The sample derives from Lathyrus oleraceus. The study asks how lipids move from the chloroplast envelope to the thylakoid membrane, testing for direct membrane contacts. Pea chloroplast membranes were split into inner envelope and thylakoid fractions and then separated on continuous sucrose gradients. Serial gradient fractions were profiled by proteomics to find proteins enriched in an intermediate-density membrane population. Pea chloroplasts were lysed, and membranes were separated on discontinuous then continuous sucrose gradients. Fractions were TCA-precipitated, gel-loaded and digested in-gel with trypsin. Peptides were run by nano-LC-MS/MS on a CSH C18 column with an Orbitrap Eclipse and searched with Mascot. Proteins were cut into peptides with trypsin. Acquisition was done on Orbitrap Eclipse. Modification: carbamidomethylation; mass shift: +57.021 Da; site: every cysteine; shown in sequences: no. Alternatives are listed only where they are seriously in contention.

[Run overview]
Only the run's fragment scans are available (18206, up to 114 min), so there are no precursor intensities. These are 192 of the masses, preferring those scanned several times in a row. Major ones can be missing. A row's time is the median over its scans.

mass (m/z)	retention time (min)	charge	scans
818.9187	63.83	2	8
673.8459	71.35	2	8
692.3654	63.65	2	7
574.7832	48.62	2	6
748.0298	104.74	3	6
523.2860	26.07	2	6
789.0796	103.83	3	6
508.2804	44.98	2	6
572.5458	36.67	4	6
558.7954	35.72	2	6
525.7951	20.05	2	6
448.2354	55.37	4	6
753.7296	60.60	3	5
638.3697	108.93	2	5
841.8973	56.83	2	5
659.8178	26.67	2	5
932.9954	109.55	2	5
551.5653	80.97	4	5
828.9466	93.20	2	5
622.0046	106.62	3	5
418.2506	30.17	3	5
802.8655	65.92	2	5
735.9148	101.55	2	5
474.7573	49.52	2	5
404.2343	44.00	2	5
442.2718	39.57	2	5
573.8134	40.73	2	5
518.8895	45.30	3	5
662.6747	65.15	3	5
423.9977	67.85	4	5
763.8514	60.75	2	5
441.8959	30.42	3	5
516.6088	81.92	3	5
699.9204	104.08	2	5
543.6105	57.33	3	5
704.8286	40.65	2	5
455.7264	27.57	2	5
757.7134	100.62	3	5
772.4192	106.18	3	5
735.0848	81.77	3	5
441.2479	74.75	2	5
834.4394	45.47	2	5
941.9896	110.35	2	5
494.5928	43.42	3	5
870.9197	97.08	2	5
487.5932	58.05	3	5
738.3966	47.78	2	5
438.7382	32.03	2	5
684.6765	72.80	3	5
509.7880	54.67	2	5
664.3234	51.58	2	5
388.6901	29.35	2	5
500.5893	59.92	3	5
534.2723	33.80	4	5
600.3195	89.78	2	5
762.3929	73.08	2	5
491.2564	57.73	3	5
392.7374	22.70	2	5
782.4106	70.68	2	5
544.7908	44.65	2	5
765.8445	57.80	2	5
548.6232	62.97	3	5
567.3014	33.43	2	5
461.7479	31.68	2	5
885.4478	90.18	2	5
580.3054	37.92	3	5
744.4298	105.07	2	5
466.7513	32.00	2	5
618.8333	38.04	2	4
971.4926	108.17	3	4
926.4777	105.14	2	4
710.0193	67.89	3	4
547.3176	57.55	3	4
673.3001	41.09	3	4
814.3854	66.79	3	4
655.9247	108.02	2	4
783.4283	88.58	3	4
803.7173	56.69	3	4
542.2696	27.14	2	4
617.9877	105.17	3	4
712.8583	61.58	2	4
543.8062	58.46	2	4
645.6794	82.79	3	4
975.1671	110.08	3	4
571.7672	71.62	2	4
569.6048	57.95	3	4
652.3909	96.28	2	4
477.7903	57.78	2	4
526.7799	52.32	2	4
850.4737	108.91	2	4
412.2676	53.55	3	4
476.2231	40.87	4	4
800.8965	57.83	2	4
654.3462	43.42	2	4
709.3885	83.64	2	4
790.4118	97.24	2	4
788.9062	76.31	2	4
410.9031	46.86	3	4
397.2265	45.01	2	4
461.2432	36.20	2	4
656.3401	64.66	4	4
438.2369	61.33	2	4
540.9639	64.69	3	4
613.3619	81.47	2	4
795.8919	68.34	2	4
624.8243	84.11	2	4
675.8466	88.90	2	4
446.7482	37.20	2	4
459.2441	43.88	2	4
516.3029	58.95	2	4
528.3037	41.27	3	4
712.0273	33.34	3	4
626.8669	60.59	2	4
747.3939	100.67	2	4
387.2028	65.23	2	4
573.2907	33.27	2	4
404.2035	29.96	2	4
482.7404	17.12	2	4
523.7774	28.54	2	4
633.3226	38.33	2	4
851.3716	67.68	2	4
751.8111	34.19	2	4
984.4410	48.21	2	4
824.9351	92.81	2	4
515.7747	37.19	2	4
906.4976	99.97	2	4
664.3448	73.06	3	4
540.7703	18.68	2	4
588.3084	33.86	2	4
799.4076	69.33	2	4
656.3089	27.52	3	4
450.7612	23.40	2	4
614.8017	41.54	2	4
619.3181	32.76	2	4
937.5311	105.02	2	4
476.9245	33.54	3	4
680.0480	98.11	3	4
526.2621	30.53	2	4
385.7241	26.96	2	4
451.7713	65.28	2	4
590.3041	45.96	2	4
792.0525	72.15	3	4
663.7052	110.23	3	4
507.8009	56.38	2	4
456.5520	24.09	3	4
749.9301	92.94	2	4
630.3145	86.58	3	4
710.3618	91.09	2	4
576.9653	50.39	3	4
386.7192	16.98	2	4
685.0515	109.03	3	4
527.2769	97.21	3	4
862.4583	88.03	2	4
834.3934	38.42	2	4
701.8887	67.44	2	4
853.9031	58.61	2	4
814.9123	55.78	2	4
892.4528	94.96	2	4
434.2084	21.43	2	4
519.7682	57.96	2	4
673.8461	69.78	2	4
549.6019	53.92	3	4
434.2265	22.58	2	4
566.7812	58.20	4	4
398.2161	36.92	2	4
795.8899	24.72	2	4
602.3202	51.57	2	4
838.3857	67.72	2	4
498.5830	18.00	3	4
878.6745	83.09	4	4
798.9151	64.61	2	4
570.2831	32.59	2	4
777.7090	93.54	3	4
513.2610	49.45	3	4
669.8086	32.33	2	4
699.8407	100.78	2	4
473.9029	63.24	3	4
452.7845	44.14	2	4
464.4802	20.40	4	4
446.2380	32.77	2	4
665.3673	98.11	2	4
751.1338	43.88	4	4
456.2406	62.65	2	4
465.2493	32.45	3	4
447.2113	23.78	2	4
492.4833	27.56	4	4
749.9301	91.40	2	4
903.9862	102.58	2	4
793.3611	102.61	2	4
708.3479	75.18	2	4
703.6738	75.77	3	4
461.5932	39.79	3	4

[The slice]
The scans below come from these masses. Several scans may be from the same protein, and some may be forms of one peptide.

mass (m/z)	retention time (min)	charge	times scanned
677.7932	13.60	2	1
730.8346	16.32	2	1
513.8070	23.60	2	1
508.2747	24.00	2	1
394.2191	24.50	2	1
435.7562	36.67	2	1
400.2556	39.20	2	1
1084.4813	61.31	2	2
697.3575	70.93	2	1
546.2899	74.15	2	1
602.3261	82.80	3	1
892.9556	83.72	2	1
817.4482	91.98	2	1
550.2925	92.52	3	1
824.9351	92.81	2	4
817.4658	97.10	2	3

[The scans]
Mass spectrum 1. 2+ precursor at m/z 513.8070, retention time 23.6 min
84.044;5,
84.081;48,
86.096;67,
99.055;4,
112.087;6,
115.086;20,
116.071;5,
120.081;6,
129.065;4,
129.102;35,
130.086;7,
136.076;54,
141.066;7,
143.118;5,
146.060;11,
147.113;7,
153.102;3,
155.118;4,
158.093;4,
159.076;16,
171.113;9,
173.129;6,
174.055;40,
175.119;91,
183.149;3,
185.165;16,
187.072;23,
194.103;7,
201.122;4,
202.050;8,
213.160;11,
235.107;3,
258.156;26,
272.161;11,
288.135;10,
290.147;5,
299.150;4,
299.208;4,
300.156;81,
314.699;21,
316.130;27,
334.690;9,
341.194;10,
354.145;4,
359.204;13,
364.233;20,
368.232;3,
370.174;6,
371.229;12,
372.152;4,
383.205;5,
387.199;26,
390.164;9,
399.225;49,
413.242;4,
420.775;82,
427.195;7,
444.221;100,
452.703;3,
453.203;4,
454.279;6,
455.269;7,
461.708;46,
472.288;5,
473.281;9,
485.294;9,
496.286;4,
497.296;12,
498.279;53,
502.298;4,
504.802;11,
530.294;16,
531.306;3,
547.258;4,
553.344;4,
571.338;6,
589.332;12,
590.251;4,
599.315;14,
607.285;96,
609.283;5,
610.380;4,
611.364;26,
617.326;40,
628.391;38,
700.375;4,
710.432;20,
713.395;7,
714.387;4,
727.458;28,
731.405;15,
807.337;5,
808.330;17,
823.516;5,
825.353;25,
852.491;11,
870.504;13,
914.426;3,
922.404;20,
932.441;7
Assignments: y1 +R = 175.119 | y4 2+ +PSR = 258.156 | y5 +I = 628.391 | y5 2+ = 314.699 | y6 +V = 727.458 | y6 2+ = 364.233 | y7 2+ +I = 420.775 | y8 2+ +E = 485.294 | b2 +GE = 187.072 | b3 +I = 300.156 | b4 +V = 399.225 | b8 = 852.491 | y1-NH3 = 158.093 | y4-H2O = 497.296 | y4-NH3 = 498.279 | y5-H2O = 610.380 | y5-NH3 = 611.364 | y6-NH3 = 710.432 | y7-NH3 = 823.516 | a2 = 159.076 | a3 = 272.161 | a4 = 371.229 | prec-H2O 2+ = 504.802 | internal-IV-CO = 185.165 | internal-IV = 213.160 | internal-PSR = 341.194 | internal-IPSR = 454.279 | Imm-E-H2O = 84.044 | Imm-L/I = 86.096 | Imm-R-NH3 = 112.087
Candidate: GEIVIPSRR (prob. 99%)
Protein: 50S ribosomal protein L31 (KIW84_060175, A0A9D4W1K7)

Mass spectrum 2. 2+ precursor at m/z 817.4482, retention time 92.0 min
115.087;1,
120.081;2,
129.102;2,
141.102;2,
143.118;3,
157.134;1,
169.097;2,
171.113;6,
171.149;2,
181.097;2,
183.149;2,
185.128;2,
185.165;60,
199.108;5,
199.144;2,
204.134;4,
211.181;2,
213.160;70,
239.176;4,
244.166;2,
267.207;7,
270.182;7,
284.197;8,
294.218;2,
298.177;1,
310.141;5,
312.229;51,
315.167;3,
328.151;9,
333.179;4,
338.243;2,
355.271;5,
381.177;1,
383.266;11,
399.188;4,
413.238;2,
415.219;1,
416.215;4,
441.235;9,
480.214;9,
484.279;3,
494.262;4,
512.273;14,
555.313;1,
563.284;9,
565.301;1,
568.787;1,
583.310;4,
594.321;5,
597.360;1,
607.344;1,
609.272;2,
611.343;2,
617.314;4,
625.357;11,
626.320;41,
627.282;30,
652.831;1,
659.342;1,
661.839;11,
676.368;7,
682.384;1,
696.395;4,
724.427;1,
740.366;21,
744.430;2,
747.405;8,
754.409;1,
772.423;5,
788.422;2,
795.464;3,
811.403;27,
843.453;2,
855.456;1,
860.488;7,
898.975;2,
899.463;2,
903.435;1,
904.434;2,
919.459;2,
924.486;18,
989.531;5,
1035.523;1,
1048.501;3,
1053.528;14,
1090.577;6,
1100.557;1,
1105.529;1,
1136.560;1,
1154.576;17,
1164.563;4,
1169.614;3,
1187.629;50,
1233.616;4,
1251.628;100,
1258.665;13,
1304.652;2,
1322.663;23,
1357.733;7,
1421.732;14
Assignments: y2 +GK = 204.134 | y3 +E = 333.179 | y4 +M[Oxidation] = 480.214 | y5 +F = 627.282 | y6 +I = 740.366 | y7 +A = 811.403 | y8 +L = 924.486 | y9 +E = 1053.528 | y10 +T = 1154.576 | y11 +P = 1251.628 | y11 2+ = 626.320 | y12 +A = 1322.663 | y12 2+ = 661.839 | y13 +V = 1421.732 | b2 +LV = 213.160 | b3 +V = 312.229 | b4 +A = 383.266 | y1-H2O = 129.102 | y3-H2O = 315.167 | y4-CH4SO = 416.215 | y5-CH4SO = 563.284 | y5-H2O = 609.272 | y6-CH4SO = 676.368 | y7-CH4SO = 747.405 | y8-CH4SO = 860.488 | y9-CH4SO = 989.531 | y9-H2O = 1035.523 | y10-CH4SO = 1090.577 | y10-H2O = 1136.560 | y10-H2O 2+ = 568.787 | y11-CH4SO = 1187.629 | y11-H2O = 1233.616 | y11-CH4SO 2+ = 594.321 | y11-H2O 2+ = 617.314 | y12-CH4SO = 1258.665 | y12-H2O = 1304.652 | y12-H2O 2+ = 652.831 | y13-CH4SO = 1357.733 | b3-H2O = 294.218 | a2 = 185.165 | a4 = 355.271 | internal-AP-CO = 141.102 | internal-VA-CO = 143.118 | internal-LA-CO = 157.134 | internal-AP = 169.097 | internal-VA = 171.113 | internal-VV-CO = 171.149 | internal-PT-H2O = 181.097 | internal-LA = 185.128 | internal-PT = 199.108 | internal-VV = 199.144 | internal-VVA = 270.182 | internal-PTE-H2O = 310.141 | internal-PTE = 328.151 | internal-APTE = 399.188 | internal-TELA = 415.219 | internal-PTEL = 441.235 | internal-PTELA = 512.273 | internal-PTELAI = 625.357 | Imm-F = 120.081
Candidate: LVVAPTELAIFM[Oxidation]EGK (prob. 99%)
Protein: ATP-dependent zinc metalloprotease FTSH 7 (KIW84_011674, A0A9D5BFK3)

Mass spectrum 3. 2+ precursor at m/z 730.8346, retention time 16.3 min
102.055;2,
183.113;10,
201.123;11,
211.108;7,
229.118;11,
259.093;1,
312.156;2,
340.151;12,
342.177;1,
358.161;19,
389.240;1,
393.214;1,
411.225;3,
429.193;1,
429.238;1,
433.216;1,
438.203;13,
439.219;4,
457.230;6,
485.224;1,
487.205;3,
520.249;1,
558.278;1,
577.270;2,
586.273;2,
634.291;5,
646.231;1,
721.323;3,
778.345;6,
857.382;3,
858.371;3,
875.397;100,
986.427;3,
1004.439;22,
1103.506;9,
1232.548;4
Assignments: y4 = 433.216 | y5 +S = 520.249 | y6 +G = 577.270 | y7 +G = 634.291 | y8 +S = 721.323 | y9 +G = 778.345 | y10 +P = 875.397 | y10 2+ = 438.203 | y11 +E = 1004.439 | y12 +V = 1103.506 | y13 +E = 1232.548 | b2 +EV = 229.118 | b3 +E = 358.161 | b4 +V = 457.230 | b5 +E = 586.273 | y10-H2O = 857.382 | y10-NH3 = 858.371 | y10-H2O 2+ = 429.193 | y11-H2O = 986.427 | b2-H2O = 211.108 | b3-H2O = 340.151 | b4-H2O = 439.219 | a1 = 102.055 | a2 = 201.123 | a4 = 429.238 | a5 = 558.278
Candidate: EVEVEPGSGGSGSNR (prob. 99%)
Protein: ATP-dependent zinc metalloprotease FTSH 7 (KIW84_011674, A0A9D5BFK3)

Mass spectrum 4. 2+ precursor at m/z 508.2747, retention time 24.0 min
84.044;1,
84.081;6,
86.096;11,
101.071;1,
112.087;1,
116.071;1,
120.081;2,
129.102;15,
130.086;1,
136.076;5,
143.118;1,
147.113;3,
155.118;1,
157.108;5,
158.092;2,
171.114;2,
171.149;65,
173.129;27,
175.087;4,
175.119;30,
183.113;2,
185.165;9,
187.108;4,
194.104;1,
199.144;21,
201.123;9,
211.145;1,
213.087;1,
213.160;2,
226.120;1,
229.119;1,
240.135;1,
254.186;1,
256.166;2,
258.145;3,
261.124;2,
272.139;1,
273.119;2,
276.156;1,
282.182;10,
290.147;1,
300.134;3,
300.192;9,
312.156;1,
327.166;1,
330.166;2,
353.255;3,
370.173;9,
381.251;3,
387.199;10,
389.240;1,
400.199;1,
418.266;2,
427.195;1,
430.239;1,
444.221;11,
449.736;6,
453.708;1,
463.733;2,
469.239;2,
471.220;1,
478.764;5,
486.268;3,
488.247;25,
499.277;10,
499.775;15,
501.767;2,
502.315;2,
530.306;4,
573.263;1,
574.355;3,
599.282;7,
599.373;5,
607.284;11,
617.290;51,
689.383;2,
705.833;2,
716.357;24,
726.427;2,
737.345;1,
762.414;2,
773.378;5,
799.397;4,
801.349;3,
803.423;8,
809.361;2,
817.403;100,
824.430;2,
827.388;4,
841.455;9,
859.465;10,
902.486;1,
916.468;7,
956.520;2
Assignments: y1 +R = 175.119 | y2 +D = 290.147 | y3 +P = 387.199 | y4 +T = 488.247 | y5 +E = 617.290 | y6 +V = 716.357 | y7 +T = 817.403 | y8 +V = 916.468 | b2 +VV = 199.144 | b3 +T = 300.192 | y1-H2O = 157.108 | y1-NH3 = 158.092 | y2-NH3 = 273.119 | y3-NH3 = 370.173 | y4-NH3 = 471.220 | y5-H2O = 599.282 | y7-H2O = 799.397 | y7-H2O 2+ = 400.199 | y8-H2O 2+ = 449.736 | b3-H2O = 282.182 | b4-H2O = 381.251 | a2 = 171.149 | internal-VT-CO = 173.129 | internal-VT-H2O = 183.113 | internal-VT = 201.123 | internal-PD = 213.087 | internal-VE = 229.119 | internal-TVE-H2O = 312.156 | internal-TVE = 330.166 | Imm-E-H2O = 84.044 | Imm-R-NH3 = 112.087
Candidate: VVTVETPDR (prob. 99%)
Protein: ATP-dependent zinc metalloprotease FTSH 7 (KIW84_011674, A0A9D5BFK3)
Another precursor seems to contribute: RPYIPVDR [z=2] - y4 = 486.268 | b4 = 530.306 | b6 = 726.427 | y6 = 762.414 | b7 = 841.455 | y7 = 859.465

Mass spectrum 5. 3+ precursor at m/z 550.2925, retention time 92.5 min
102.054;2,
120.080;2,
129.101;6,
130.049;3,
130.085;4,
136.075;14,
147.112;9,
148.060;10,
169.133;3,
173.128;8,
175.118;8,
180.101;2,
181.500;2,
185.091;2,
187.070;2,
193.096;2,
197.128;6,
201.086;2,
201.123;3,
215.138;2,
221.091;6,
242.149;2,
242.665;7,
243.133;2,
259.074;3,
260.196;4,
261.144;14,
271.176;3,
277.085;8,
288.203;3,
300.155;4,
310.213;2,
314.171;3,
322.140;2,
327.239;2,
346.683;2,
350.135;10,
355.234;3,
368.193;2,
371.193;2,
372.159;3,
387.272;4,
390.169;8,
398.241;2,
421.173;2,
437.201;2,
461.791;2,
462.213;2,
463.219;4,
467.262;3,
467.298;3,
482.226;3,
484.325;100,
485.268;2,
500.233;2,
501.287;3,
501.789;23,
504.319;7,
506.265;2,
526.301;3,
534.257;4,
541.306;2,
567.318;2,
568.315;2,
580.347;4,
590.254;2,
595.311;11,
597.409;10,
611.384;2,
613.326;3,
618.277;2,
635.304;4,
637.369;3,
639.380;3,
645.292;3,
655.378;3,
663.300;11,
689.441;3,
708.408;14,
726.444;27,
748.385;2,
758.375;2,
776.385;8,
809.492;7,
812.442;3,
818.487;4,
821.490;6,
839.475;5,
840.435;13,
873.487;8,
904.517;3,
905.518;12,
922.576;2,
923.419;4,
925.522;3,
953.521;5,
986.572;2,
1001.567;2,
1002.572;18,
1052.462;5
Assignments: y1 +R = 175.118 | y2 +L = 288.203 | y3 +V = 387.272 | y4 +P = 484.325 | y4 2+ = 242.665 | y5 +I = 597.409 | y7 +M[Oxidation]E = 873.487 | y8 +I = 986.572 | b2 +YG = 221.091 | b3 +E = 350.135 | b4 +L = 463.219 | b5 +A = 534.257 | b6 +E = 663.300 | b7 +I = 776.385 | b8 +M[Oxidation] = 923.419 | b9 +E = 1052.462 | y2-NH3 = 271.176 | y4-NH3 = 467.298 | y7-CH4SO = 809.492 | y8-CH4SO = 922.576 | b6-H2O = 645.292 | b7-H2O = 758.375 | a2 = 193.096 | a3 = 322.140 | a5 = 506.265 | a6 = 635.304 | a7 = 748.385 | internal-PV-CO = 169.133 | internal-GE = 187.070 | internal-PV = 197.128 | internal-AE = 201.086 | internal-EL-CO = 215.138 | internal-EL = 243.133 | internal-M[Oxidation]E-H2O = 259.074 | internal-M[Oxidation]E = 277.085 | internal-GEL = 300.155 | internal-IPV = 310.213 | internal-ELA = 314.171 | internal-GELA = 371.193 | internal-EIM[Oxidation]-H2O = 372.159 | internal-EIM[Oxidation] = 390.169 | Imm-E = 102.054 | Imm-Y = 136.075
Candidate: YGELAEIM[Oxidation]EIPVLR (prob. 99%)
Protein: 50S ribosomal protein L31 (KIW84_060175, A0A9D4W1K7)

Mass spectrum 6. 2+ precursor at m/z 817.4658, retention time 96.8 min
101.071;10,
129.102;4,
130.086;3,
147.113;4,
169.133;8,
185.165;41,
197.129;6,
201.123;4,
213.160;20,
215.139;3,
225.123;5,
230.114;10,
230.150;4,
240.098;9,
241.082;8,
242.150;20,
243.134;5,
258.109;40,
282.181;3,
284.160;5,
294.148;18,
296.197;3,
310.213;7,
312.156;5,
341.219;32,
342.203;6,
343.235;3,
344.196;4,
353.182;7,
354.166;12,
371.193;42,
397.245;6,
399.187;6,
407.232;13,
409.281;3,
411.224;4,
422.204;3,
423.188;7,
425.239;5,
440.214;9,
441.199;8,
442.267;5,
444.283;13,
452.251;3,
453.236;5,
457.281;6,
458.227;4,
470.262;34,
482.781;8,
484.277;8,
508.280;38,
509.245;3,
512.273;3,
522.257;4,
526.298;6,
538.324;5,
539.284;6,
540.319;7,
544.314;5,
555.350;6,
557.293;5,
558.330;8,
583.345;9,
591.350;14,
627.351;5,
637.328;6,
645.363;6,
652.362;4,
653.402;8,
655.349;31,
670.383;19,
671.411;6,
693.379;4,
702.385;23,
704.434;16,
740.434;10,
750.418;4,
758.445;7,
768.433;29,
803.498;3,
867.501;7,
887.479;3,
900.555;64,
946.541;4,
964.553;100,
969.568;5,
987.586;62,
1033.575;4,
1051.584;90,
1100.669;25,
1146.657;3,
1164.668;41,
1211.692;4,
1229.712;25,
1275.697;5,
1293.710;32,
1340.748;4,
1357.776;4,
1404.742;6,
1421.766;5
Assignments: y1 +K = 147.113 | y2 +M[Oxidation] = 294.148 | y3 +L = 407.232 | y4 +T = 508.280 | y5 +F = 655.349 | y6 +L = 768.433 | y7 +V = 867.501 | y8 +P = 964.553 | y8 2+ = 482.781 | y9 +S = 1051.584 | y9 2+ = 526.298 | y10 +L = 1164.668 | y11 +E = 1293.710 | y12 +Q = 1421.766 | b2 +VL = 213.160 | b3 +Q = 341.219 | b4 +E = 470.262 | b5 +L = 583.345 | b6 +S = 670.383 | y1-H2O = 129.102 | y1-NH3 = 130.086 | y2-CH4SO = 230.150 | y3-CH4SO = 343.235 | y4-CH4SO = 444.283 | y5-CH4SO = 591.350 | y6-CH4SO = 704.434 | y7-CH4SO = 803.498 | y8-CH4SO = 900.555 | y8-H2O = 946.541 | y9-CH4SO = 987.586 | y9-H2O = 1033.575 | y10-CH4SO = 1100.669 | y10-H2O = 1146.657 | y11-CH4SO = 1229.712 | y11-H2O = 1275.697 | y12-CH4SO = 1357.776 | y12-NH3 = 1404.742 | y12-H2O 2+ = 702.385 | b4-H2O = 452.251 | b4-NH3 = 453.236 | b6-H2O = 652.362 | a2 = 185.165 | a4 = 442.267 | a5 = 555.350 | internal-PV-CO = 169.133 | internal-PV = 197.129 | internal-LS = 201.123 | internal-TL = 215.139 | internal-EL-H2O = 225.123 | internal-QE-CO = 230.114 | internal-QE-H2O = 240.098 | internal-LQ = 242.150 | internal-EL = 243.134 | internal-QE = 258.109 | internal-SPV = 284.160 | internal-PVL = 310.213 | internal-LQE-H2O = 353.182 | internal-LQE = 371.193 | internal-LSPV = 397.245 | internal-PVLF = 457.281 | internal-QELS = 458.227 | internal-LQEL = 484.277 | internal-FTLM[Oxidation] = 509.245 | internal-PVLFT = 558.330 | internal-PVLFTL = 671.411 | Imm-Q = 101.071
Candidate: VLQELSPVLFTLM[Oxidation]K (prob. 99%)
Protein: Methyltransferase domain-containing protein (KIW84_073689, A0A9D4VQQ2)

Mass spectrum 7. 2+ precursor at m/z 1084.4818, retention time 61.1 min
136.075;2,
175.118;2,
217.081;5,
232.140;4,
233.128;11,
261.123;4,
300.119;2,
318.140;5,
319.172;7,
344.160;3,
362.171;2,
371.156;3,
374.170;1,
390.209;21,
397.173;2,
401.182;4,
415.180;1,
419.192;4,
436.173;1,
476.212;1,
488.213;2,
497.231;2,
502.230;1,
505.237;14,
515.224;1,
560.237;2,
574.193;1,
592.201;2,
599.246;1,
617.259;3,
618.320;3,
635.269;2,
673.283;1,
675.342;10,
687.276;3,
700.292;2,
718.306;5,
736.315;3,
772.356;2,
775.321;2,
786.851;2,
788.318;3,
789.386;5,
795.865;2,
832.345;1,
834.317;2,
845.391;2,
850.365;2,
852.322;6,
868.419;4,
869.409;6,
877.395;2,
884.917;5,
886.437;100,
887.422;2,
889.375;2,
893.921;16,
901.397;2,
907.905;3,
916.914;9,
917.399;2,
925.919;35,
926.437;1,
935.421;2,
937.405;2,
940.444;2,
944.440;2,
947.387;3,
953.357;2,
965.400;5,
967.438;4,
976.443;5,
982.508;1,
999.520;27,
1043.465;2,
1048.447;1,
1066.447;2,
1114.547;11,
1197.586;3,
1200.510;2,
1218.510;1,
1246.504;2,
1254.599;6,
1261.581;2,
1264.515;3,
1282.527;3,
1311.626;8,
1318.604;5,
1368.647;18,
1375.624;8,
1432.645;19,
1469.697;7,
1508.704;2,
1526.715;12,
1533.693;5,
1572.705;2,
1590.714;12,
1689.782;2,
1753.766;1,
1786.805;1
Assignments: y1 +R = 175.118 | y2 +G = 232.140 | y3 +S = 319.172 | y4 +A = 390.209 | y5 +D = 505.237 | y6 +L = 618.320 | y7 +G = 675.342 | y8 +N = 789.386 | y9 +P = 886.437 | y10 +L = 999.520 | y11 +D = 1114.547 | y12 +M[Oxidation] = 1261.581 | y13 +G = 1318.604 | y14 +G = 1375.624 | y15 +G = 1432.645 | y16 +T = 1533.693 | y17 +G = 1590.714 | y17 2+ = 795.865 | y18 +Y = 1753.766 | y18 2+ = 877.395 | y19 2+ +P = 925.919 | y20 2+ +T = 976.443 | b2 +TD = 217.081 | b4 +TP = 415.180 | b6 +YG = 635.269 | b7 +T = 736.315 | b9 +GG = 850.365 | b13 = 1282.527 | y5-NH3 = 488.213 | y8-NH3 = 772.356 | y9-H2O = 868.419 | y9-NH3 = 869.409 | y12-CH4SO = 1197.586 | y13-CH4SO = 1254.599 | y14-CH4SO = 1311.626 | y15-CH4SO = 1368.647 | y16-CH4SO = 1469.697 | y17-CH4SO = 1526.715 | y17-H2O = 1572.705 | y17-H2O 2+ = 786.851 | y18-CH4SO = 1689.782 | y18-CH4SO 2+ = 845.391 | y19-CH4SO 2+ = 893.921 | y19-H2O 2+ = 916.914 | y19-NH3 2+ = 917.399 | y20-CH4SO 2+ = 944.440 | y20-H2O 2+ = 967.438 | b3-H2O = 300.119 | b4-H2O = 397.173 | b5-H2O = 560.237 | b6-H2O = 617.259 | b7-H2O = 718.306 | b8-H2O = 775.321 | b9-H2O = 832.345 | b10-H2O = 889.375 | b13-H2O = 1264.515 | internal-PY-CO = 233.128 | internal-PY = 261.123 | internal-TPY-H2O = 344.160 | internal-TPY = 362.171 | internal-TPYG = 419.192 | internal-PYGTG = 476.212 | internal-PNGLD = 497.231 | Imm-Y = 136.075
Candidate: TDTPYGTGGGM[Oxidation]DLPNGLDASGR (prob. 99%)
Protein: Photosystem II 10 kDa polypeptide, chloroplastic (KIW84_010153, A0A9D5BDU1)

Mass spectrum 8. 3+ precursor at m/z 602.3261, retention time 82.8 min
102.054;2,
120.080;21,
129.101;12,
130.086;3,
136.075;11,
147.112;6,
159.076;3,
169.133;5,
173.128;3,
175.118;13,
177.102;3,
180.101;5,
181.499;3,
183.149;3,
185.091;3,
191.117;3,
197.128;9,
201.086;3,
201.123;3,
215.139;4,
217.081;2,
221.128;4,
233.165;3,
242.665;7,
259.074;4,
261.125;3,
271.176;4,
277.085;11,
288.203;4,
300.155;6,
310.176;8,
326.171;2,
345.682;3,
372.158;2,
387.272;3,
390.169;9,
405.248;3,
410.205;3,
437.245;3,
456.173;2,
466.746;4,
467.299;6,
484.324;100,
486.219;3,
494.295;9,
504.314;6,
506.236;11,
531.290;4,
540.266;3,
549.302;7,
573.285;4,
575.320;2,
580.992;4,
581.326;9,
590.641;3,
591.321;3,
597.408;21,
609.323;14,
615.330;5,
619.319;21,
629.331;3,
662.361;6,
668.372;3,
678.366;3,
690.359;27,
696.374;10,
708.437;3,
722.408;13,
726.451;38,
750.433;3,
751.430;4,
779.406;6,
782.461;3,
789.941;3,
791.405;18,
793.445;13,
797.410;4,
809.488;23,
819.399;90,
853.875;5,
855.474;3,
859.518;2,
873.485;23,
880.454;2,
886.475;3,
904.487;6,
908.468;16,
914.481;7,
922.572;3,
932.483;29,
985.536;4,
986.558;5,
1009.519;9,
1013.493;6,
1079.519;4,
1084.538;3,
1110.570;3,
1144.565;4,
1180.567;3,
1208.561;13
Against scan 5, this peptide measures about 156.10 Da heavier. The peaks in common include scan 5's y1, y2, y3, y4, y4 2+, y5 and y7. Shifted by that mass: scan 5's b3 to 506.236 (b4 here), b4 to 619.319 (b5 here), b5 to 690.359 (b6 here), b6 to 819.399 (b7 here), b7 to 932.483 (b8 here).
Assignments: y1 +R = 175.118 | y2 +L = 288.203 | y3 +V = 387.272 | y4 +P = 484.324 | y4 2+ = 242.665 | y5 +I = 597.408 | y6 +E = 726.451 | y7 +M[Oxidation] = 873.485 | y7 2+ = 437.245 | b4 = 506.236 | b5 +L = 619.319 | b6 +A = 690.359 | b6 2+ = 345.682 | b7 +E = 819.399 | b7 2+ = 410.205 | b8 +I = 932.483 | b8 2+ = 466.746 | b9 +M[Oxidation] = 1079.519 | b9 2+ = 540.266 | b10 +E = 1208.561 | y2-NH3 = 271.176 | y4-NH3 = 467.299 | y6-H2O = 708.437 | y7-CH4SO = 809.488 | y7-H2O = 855.474 | y7-CH4SO 2+ = 405.248 | y8-CH4SO = 922.572 | y9-H2O 2+ = 549.302 | b8-H2O = 914.481 | b10-CH4SO = 1144.565 | a5 = 591.321 | a6 = 662.361 | a7 = 791.405 | a8 = 904.487 | a10 = 1180.567 | prec-CH4SO 3+ = 580.992 | internal-PV-CO = 169.133 | internal-PV = 197.128 | internal-AE = 201.086 | internal-M[Oxidation]E-H2O = 259.074 | internal-IM[Oxidation] = 261.125 | internal-M[Oxidation]E = 277.085 | internal-GEL = 300.155 | internal-EIM[Oxidation]-H2O = 372.158 | internal-EIM[Oxidation] = 390.169 | Imm-E = 102.054 | Imm-Y = 136.075
Candidate: RYGELAEIM[Oxidation]EIPVLR (prob. 99%)
Protein: 50S ribosomal protein L31 (KIW84_060175, A0A9D4W1K7)

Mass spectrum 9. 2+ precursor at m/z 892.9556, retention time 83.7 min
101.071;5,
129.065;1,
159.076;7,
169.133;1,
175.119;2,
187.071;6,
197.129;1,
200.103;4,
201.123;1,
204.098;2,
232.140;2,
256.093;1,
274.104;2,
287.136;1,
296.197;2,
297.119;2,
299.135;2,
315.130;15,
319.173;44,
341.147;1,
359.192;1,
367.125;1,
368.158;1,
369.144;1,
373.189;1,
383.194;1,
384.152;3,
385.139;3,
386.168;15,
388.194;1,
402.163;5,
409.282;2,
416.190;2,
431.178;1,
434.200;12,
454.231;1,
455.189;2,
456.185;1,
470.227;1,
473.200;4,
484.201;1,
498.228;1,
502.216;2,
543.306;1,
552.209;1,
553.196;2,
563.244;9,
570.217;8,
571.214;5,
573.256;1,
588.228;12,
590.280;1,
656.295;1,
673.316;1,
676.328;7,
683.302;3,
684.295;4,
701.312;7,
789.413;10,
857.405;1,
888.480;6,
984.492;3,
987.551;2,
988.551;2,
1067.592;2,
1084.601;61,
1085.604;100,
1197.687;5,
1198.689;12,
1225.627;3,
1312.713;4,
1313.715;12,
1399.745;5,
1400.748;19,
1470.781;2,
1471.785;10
Assignments: y12 = 1470.781 | b2 +GE = 187.071 | b3 +Q = 315.130 | b3-H2O = 297.119 | b6-NH3 = 683.302 | a2 = 159.076 | a3 = 287.136 | internal-EEQP = 484.201 | Imm-Q = 101.071
Candidate: GEQEKQEEQPKVEVK (prob. 40%)
Protein: HMA domain-containing protein (KIW84_021953, A0A9D4YD58), if the peptide is right

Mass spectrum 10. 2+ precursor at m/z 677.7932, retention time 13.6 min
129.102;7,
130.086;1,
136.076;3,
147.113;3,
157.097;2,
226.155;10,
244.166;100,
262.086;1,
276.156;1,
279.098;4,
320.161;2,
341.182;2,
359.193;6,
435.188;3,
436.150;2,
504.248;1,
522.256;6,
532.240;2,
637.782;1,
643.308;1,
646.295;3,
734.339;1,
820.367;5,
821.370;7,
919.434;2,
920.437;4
Assignments: y1 +K = 147.113 | y2 +E = 276.156 | y7 = 820.367 | y8 +V = 919.434 | b4 = 436.150 | y1-H2O = 129.102 | y1-NH3 = 130.086
Candidate: SSNM[Oxidation]VSDDQVEK (prob. 90%)
Protein: 50S ribosomal protein L31 (KIW84_060175, A0A9D4W1K7)

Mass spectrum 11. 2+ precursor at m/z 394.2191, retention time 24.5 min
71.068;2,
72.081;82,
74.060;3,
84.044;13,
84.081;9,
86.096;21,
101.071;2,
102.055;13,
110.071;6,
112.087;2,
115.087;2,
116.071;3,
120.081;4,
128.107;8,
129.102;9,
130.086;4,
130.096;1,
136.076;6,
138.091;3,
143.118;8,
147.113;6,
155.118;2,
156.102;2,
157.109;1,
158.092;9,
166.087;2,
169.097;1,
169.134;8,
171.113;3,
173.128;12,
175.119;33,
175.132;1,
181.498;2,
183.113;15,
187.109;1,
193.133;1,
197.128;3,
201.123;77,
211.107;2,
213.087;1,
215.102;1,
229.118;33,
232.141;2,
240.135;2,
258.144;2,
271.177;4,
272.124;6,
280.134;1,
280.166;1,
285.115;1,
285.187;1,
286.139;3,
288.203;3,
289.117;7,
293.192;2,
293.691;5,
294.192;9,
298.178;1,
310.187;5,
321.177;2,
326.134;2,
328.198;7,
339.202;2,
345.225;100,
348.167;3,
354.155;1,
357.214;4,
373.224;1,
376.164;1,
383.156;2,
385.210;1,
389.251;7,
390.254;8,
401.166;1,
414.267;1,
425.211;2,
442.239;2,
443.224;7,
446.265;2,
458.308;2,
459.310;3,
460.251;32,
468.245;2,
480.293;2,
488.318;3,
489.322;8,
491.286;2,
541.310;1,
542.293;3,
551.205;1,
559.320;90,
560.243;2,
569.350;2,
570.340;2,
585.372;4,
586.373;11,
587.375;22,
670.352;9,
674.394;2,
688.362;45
Assignments: y1 +R = 175.119 | y2 +I = 288.203 | y3 +G = 345.225 | y4 +D = 460.251 | y5 +V = 559.320 | y5 2+ = 280.166 | y6 +E = 688.362 | b2 +VE = 229.118 | y1-H2O = 157.109 | y1-NH3 = 158.092 | y2-NH3 = 271.177 | y3-NH3 = 328.198 | y4-H2O = 442.239 | y4-NH3 = 443.224 | y5-H2O = 541.310 | y5-NH3 = 542.293 | y6-H2O = 670.352 | b2-H2O = 211.107 | a2 = 201.123 | prec-H2O 2+ = 385.210 | internal-GI-CO = 143.118 | internal-GI = 171.113 | internal-VD-CO = 187.109 | internal-VD = 215.102 | internal-VDG = 272.124 | internal-DGI = 286.139 | internal-EVDG = 401.166 | Imm-V = 72.081 | Imm-E-H2O = 84.044 | Imm-L/I = 86.096 | Imm-E = 102.055 | Imm-R-NH3 = 112.087
Candidate: VEVDGIR (prob. 99%)
Protein: ATP-dependent zinc metalloprotease FTSH 7 (KIW84_011674, A0A9D5BFK3)
Another precursor seems to contribute: VTPVTIR [z=2] - b3 = 298.178 | y3 = 389.251 | y4 = 488.318 | y5 = 585.372

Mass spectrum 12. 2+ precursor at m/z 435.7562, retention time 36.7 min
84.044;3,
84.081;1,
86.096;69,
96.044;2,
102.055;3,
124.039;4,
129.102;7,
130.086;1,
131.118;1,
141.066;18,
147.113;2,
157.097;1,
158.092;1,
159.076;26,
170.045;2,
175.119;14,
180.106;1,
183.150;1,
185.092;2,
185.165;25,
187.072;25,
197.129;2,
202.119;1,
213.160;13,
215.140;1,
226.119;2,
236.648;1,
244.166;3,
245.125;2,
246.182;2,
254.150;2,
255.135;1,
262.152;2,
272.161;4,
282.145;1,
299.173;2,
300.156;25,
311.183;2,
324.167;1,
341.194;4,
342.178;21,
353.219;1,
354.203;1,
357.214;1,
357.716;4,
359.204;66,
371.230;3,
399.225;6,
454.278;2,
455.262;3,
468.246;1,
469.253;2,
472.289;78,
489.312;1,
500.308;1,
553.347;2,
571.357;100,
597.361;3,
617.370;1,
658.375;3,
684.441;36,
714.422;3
Relative to scan 1, this peptide measures about 156.10 Da lighter. The peaks in common include scan 1's b2, b3, b4 and y1. Moved by the same mass, divided by the ion's charge: that scan's y5 to 472.289 (y4 here), y5 2+ to 236.648 (y4 2+ here), y6 to 571.357 (y5 here).
Assignments: y1 +R = 175.119 | y2 +S = 262.152 | y3 +P = 359.204 | y4 +I = 472.289 | y4 2+ = 236.648 | y5 +V = 571.357 | y6 +I = 684.441 | b2 +GE = 187.072 | b3 +I = 300.156 | b4 +V = 399.225 | y1-NH3 = 158.092 | y2-NH3 = 245.125 | y3-H2O = 341.194 | y3-NH3 = 342.178 | y4-H2O = 454.278 | y4-NH3 = 455.262 | y5-H2O = 553.347 | b3-H2O = 282.145 | a2 = 159.076 | a3 = 272.161 | a4 = 371.230 | internal-PS-CO = 157.097 | internal-PS = 185.092 | internal-IV-CO = 185.165 | internal-IV = 213.160 | Imm-E-H2O = 84.044 | Imm-L/I = 86.096 | Imm-E = 102.055
Candidate: GEIVIPSR (prob. 99%)
Protein: 50S ribosomal protein L31 (KIW84_060175, A0A9D4W1K7)

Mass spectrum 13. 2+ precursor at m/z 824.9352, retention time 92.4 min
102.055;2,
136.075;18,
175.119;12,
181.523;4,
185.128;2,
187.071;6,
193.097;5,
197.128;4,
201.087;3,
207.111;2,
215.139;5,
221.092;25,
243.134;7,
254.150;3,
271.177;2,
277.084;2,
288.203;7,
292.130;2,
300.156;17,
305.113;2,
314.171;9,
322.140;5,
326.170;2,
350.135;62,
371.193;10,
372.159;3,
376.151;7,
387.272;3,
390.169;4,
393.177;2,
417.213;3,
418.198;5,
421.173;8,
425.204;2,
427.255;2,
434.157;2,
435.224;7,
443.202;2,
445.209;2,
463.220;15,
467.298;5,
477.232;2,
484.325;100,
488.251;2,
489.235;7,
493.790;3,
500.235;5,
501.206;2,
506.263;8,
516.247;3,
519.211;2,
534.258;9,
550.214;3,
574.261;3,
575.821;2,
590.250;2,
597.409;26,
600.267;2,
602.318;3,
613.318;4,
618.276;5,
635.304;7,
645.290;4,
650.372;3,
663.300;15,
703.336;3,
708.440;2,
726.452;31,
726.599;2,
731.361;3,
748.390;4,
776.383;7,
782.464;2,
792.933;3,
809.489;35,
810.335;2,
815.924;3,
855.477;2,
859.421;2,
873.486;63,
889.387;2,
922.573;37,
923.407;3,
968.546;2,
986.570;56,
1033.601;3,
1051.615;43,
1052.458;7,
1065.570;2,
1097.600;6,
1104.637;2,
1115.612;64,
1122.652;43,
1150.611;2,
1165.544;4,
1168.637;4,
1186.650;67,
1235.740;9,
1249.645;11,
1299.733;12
Same neutral mass as scan 5, at another charge and at about the same time. The peaks in common include that scan's b9, y1, y2, y3, y4, y5, y7 and y8.
Assignments: y1 +R = 175.119 | y2 +L = 288.203 | y3 +V = 387.272 | y4 +P = 484.325 | y5 +I = 597.409 | y6 +E = 726.452 | y7 +M[Oxidation] = 873.486 | y8 +I = 986.570 | y8 2+ = 493.790 | y9 +E = 1115.612 | y10 +A = 1186.650 | y11 +L = 1299.733 | y11 2+ = 650.372 | b2 +YG = 221.092 | b3 +E = 350.135 | b4 +L = 463.220 | b5 +A = 534.258 | b6 +E = 663.300 | b7 +I = 776.383 | b9 +M[Oxidation]E = 1052.458 | b10 +I = 1165.544 | y2-NH3 = 271.177 | y4-NH3 = 467.298 | y6-H2O = 708.440 | y7-CH4SO = 809.489 | y7-H2O = 855.477 | y8-CH4SO = 922.573 | y9-CH4SO = 1051.615 | y9-H2O = 1097.600 | y10-CH4SO = 1122.652 | y10-H2O = 1168.637 | y11-CH4SO = 1235.740 | b4-H2O = 445.209 | b5-H2O = 516.247 | b6-H2O = 645.290 | b8-CH4SO = 859.421 | a2 = 193.097 | a3 = 322.140 | a4 = 435.224 | a5 = 506.263 | a6 = 635.304 | a7 = 748.390 | prec-CH4SO 2+ = 792.933 | prec-H2O 2+ = 815.924 | internal-LA = 185.128 | internal-GE = 187.071 | internal-PV = 197.128 | internal-AE = 201.087 | internal-EL-CO = 215.139 | internal-EL = 243.134 | internal-M[Oxidation]E = 277.084 | internal-GEL = 300.156 | internal-ELA = 314.171 | internal-GELA = 371.193 | internal-EIM[Oxidation]-H2O = 372.159 | internal-EIM[Oxidation] = 390.169 | internal-LAEI = 427.255 | internal-EIM[Oxidation]E = 519.211 | Imm-E = 102.055 | Imm-Y = 136.075
Candidate: YGELAEIM[Oxidation]EIPVLR (prob. 99%)
Protein: 50S ribosomal protein L31 (KIW84_060175, A0A9D4W1K7)

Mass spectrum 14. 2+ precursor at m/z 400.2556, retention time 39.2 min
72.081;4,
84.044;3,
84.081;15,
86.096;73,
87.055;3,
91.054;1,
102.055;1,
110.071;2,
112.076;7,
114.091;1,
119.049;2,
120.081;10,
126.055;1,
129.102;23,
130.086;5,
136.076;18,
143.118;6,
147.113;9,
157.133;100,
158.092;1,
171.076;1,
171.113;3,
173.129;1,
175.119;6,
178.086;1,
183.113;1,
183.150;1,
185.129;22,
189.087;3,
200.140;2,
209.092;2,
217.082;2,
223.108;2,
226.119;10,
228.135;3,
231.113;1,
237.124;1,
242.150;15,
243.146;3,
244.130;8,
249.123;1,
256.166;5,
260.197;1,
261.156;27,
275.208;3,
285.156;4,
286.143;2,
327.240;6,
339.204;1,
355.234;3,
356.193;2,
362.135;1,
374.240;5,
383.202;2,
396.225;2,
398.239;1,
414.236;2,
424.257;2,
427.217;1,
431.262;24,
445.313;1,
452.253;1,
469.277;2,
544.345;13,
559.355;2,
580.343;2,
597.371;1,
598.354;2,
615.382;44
Assignments: y1 +K = 147.113 | y2 +N = 261.156 | y3 +L = 374.240 | y4 +G = 431.262 | y5 +L = 544.345 | y6 +A = 615.382 | b2 +AI = 185.129 | b3 +A = 256.166 | y1-H2O = 129.102 | y1-NH3 = 130.086 | y2-H2O = 243.146 | y2-NH3 = 244.130 | y4-NH3 = 414.236 | y6-NH3 = 598.354 | a2 = 157.133 | internal-LG-CO = 143.118 | internal-LG = 171.113 | internal-LN-CO = 200.140 | internal-LN = 228.135 | internal-ALG = 242.150 | internal-GLN = 285.156 | internal-IALG = 355.234 | internal-LGLN = 398.239 | Imm-K-NH3 = 84.081 | Imm-L/I = 86.096 | Imm-N = 87.055
Candidate: AIALGLNK (prob. 99%)
Protein: DNA-binding protein SMUBP-2 (KIW84_063217, A0A9D4W8C7)

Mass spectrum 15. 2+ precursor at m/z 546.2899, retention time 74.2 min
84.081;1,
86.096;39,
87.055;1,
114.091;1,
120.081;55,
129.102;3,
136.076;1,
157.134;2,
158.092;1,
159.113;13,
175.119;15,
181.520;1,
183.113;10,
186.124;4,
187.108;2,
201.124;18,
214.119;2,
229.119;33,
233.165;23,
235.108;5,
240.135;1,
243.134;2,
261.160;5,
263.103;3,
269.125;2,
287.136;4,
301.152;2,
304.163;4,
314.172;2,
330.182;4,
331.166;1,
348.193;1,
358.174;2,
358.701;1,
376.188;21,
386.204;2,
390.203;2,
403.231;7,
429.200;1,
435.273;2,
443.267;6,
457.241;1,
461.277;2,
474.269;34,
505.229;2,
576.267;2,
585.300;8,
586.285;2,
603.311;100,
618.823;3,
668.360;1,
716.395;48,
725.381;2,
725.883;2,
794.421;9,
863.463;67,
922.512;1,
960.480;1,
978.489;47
Assignments: y1 +R = 175.119 | y2 +E = 304.163 | y3 +V = 403.231 | y4 +A = 474.269 | y5 +E = 603.311 | y6 +I = 716.395 | y6 2+ = 358.701 | y7 +F = 863.463 | y8 +D = 978.489 | b2 +ID = 229.119 | b3 +F = 376.188 | y1-NH3 = 158.092 | y2-NH3 = 287.136 | y3-NH3 = 386.204 | y4-NH3 = 457.241 | y5-H2O = 585.300 | y5-NH3 = 586.285 | y8-H2O = 960.480 | b3-H2O = 358.174 | a2 = 201.124 | a3 = 348.193 | internal-FI-CO = 233.165 | internal-DF-CO = 235.108 | internal-IE = 243.134 | internal-FI = 261.160 | internal-DF = 263.103 | internal-IEA = 314.172 | internal-FIE = 390.203 | internal-EAVE = 429.200 | internal-DFIE = 505.229 | Imm-L/I = 86.096 | Imm-F = 120.081
Candidate: IDFIEAVER (prob. 99%)
Protein: ATP-dependent zinc metalloprotease FTSH 7 (KIW84_011674, A0A9D5BFK3)

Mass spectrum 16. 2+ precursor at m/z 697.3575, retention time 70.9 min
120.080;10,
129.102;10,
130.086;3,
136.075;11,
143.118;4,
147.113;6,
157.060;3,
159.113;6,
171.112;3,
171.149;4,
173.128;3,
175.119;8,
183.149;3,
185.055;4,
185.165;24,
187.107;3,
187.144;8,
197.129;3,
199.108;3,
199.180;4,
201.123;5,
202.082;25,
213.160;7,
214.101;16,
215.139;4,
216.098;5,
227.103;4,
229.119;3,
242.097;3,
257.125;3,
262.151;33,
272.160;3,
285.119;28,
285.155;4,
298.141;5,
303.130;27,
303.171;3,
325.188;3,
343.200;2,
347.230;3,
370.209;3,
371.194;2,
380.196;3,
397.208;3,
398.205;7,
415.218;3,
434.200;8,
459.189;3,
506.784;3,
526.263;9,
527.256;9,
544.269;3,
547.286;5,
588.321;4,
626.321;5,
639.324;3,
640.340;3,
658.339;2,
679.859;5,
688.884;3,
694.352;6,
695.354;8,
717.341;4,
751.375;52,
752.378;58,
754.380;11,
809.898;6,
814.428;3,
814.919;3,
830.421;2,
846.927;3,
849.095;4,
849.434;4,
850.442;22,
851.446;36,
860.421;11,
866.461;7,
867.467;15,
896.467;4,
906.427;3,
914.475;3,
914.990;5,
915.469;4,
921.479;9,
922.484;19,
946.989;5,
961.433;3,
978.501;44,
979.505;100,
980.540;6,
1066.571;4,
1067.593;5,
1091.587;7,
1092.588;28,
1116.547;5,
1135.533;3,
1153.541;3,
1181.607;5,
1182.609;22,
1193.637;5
Assignments: y1 +R = 175.119 | y2 +S = 262.151 | y4 +GD = 434.200 | y5 +L = 547.286 | y6 +F = 694.352 | y7 +G = 751.375 | y8 +V = 850.442 | y9 +A = 921.479 | y10 +G = 978.501 | y11 +L = 1091.587 | b2 +SN = 202.082 | b3 +T = 303.130 | b6 +LGA = 544.269 | b2-NH3 = 185.055 | b3-H2O = 285.119 | b4-H2O = 398.205 | b6-H2O = 526.263 | b7-NH3 = 626.321 | internal-TLG = 272.160 | internal-GAVG = 285.155 | internal-TLGA = 343.200 | Imm-F = 120.080
Candidate: SNTLGAVGFLGDSR (prob. 99%)
Protein: DNA-binding protein SMUBP-2 (KIW84_063217, A0A9D4W8C7)
Another precursor seems to contribute: VIDSLINYETVK [z=2] - y1 = 147.113 | b2 = 213.160 | y3 = 347.230 | b4 = 415.218 | y7 = 866.461 | y10 = 1181.607

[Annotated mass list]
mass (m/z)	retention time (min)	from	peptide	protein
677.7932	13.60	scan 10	SSNM[Oxidation]VSDDQVEK	50S ribosomal protein L31 (A0A9D4W1K7)
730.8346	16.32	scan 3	EVEVEPGSGGSGSNR	ATP-dependent zinc metalloprotease FTSH 7 (A0A9D5BFK3)
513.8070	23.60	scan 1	GEIVIPSRR	50S ribosomal protein L31 (A0A9D4W1K7)
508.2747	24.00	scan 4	VVTVETPDR	ATP-dependent zinc metalloprotease FTSH 7 (A0A9D5BFK3)
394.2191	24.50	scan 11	VEVDGIR	ATP-dependent zinc metalloprotease FTSH 7 (A0A9D5BFK3)
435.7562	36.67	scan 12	GEIVIPSR	50S ribosomal protein L31 (A0A9D4W1K7)
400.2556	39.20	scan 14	AIALGLNK	DNA-binding protein SMUBP-2 (A0A9D4W8C7)
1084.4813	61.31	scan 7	TDTPYGTGGGM[Oxidation]DLPNGLDASGR	Photosystem II 10 kDa polypeptide, chloroplastic (A0A9D5BDU1)
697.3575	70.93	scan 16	SNTLGAVGFLGDSR	DNA-binding protein SMUBP-2 (A0A9D4W8C7)
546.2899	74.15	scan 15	IDFIEAVER	ATP-dependent zinc metalloprotease FTSH 7 (A0A9D5BFK3)
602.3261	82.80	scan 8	RYGELAEIM[Oxidation]EIPVLR	50S ribosomal protein L31 (A0A9D4W1K7)
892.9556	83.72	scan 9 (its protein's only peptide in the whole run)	GEQEKQEEQPKVEVK (only a guess)	HMA domain-containing protein (A0A9D4YD58), if the peptide is right (rests on one peptide)
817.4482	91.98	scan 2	LVVAPTELAIFM[Oxidation]EGK	ATP-dependent zinc metalloprotease FTSH 7 (A0A9D5BFK3)
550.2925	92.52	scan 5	YGELAEIM[Oxidation]EIPVLR	50S ribosomal protein L31 (A0A9D4W1K7)
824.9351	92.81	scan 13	YGELAEIM[Oxidation]EIPVLR	50S ribosomal protein L31 (A0A9D4W1K7)
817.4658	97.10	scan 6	VLQELSPVLFTLM[Oxidation]K	Methyltransferase domain-containing protein (A0A9D4VQQ2)

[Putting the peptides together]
- Scans 1, 5, 8, 10, 12 and 13: 5 peptides of 50S ribosomal protein L31 (KIW84_060175, A0A9D4W1K7). These scans cover residues 87-98 and 102-125 of its 134 residues.
- Scans 2, 3, 4, 11 and 15: 5 peptides of ATP-dependent zinc metalloprotease FTSH 7 (KIW84_011674, A0A9D5BFK3). These scans cover residues 98-112, 199-205, 489-497, 558-566 and 776-790 of its 801 residues.
- Scans 14 and 16: 2 peptides of DNA-binding protein SMUBP-2 (KIW84_063217, A0A9D4W8C7). These scans cover residues 489-496 and 879-892 of its 956 residues.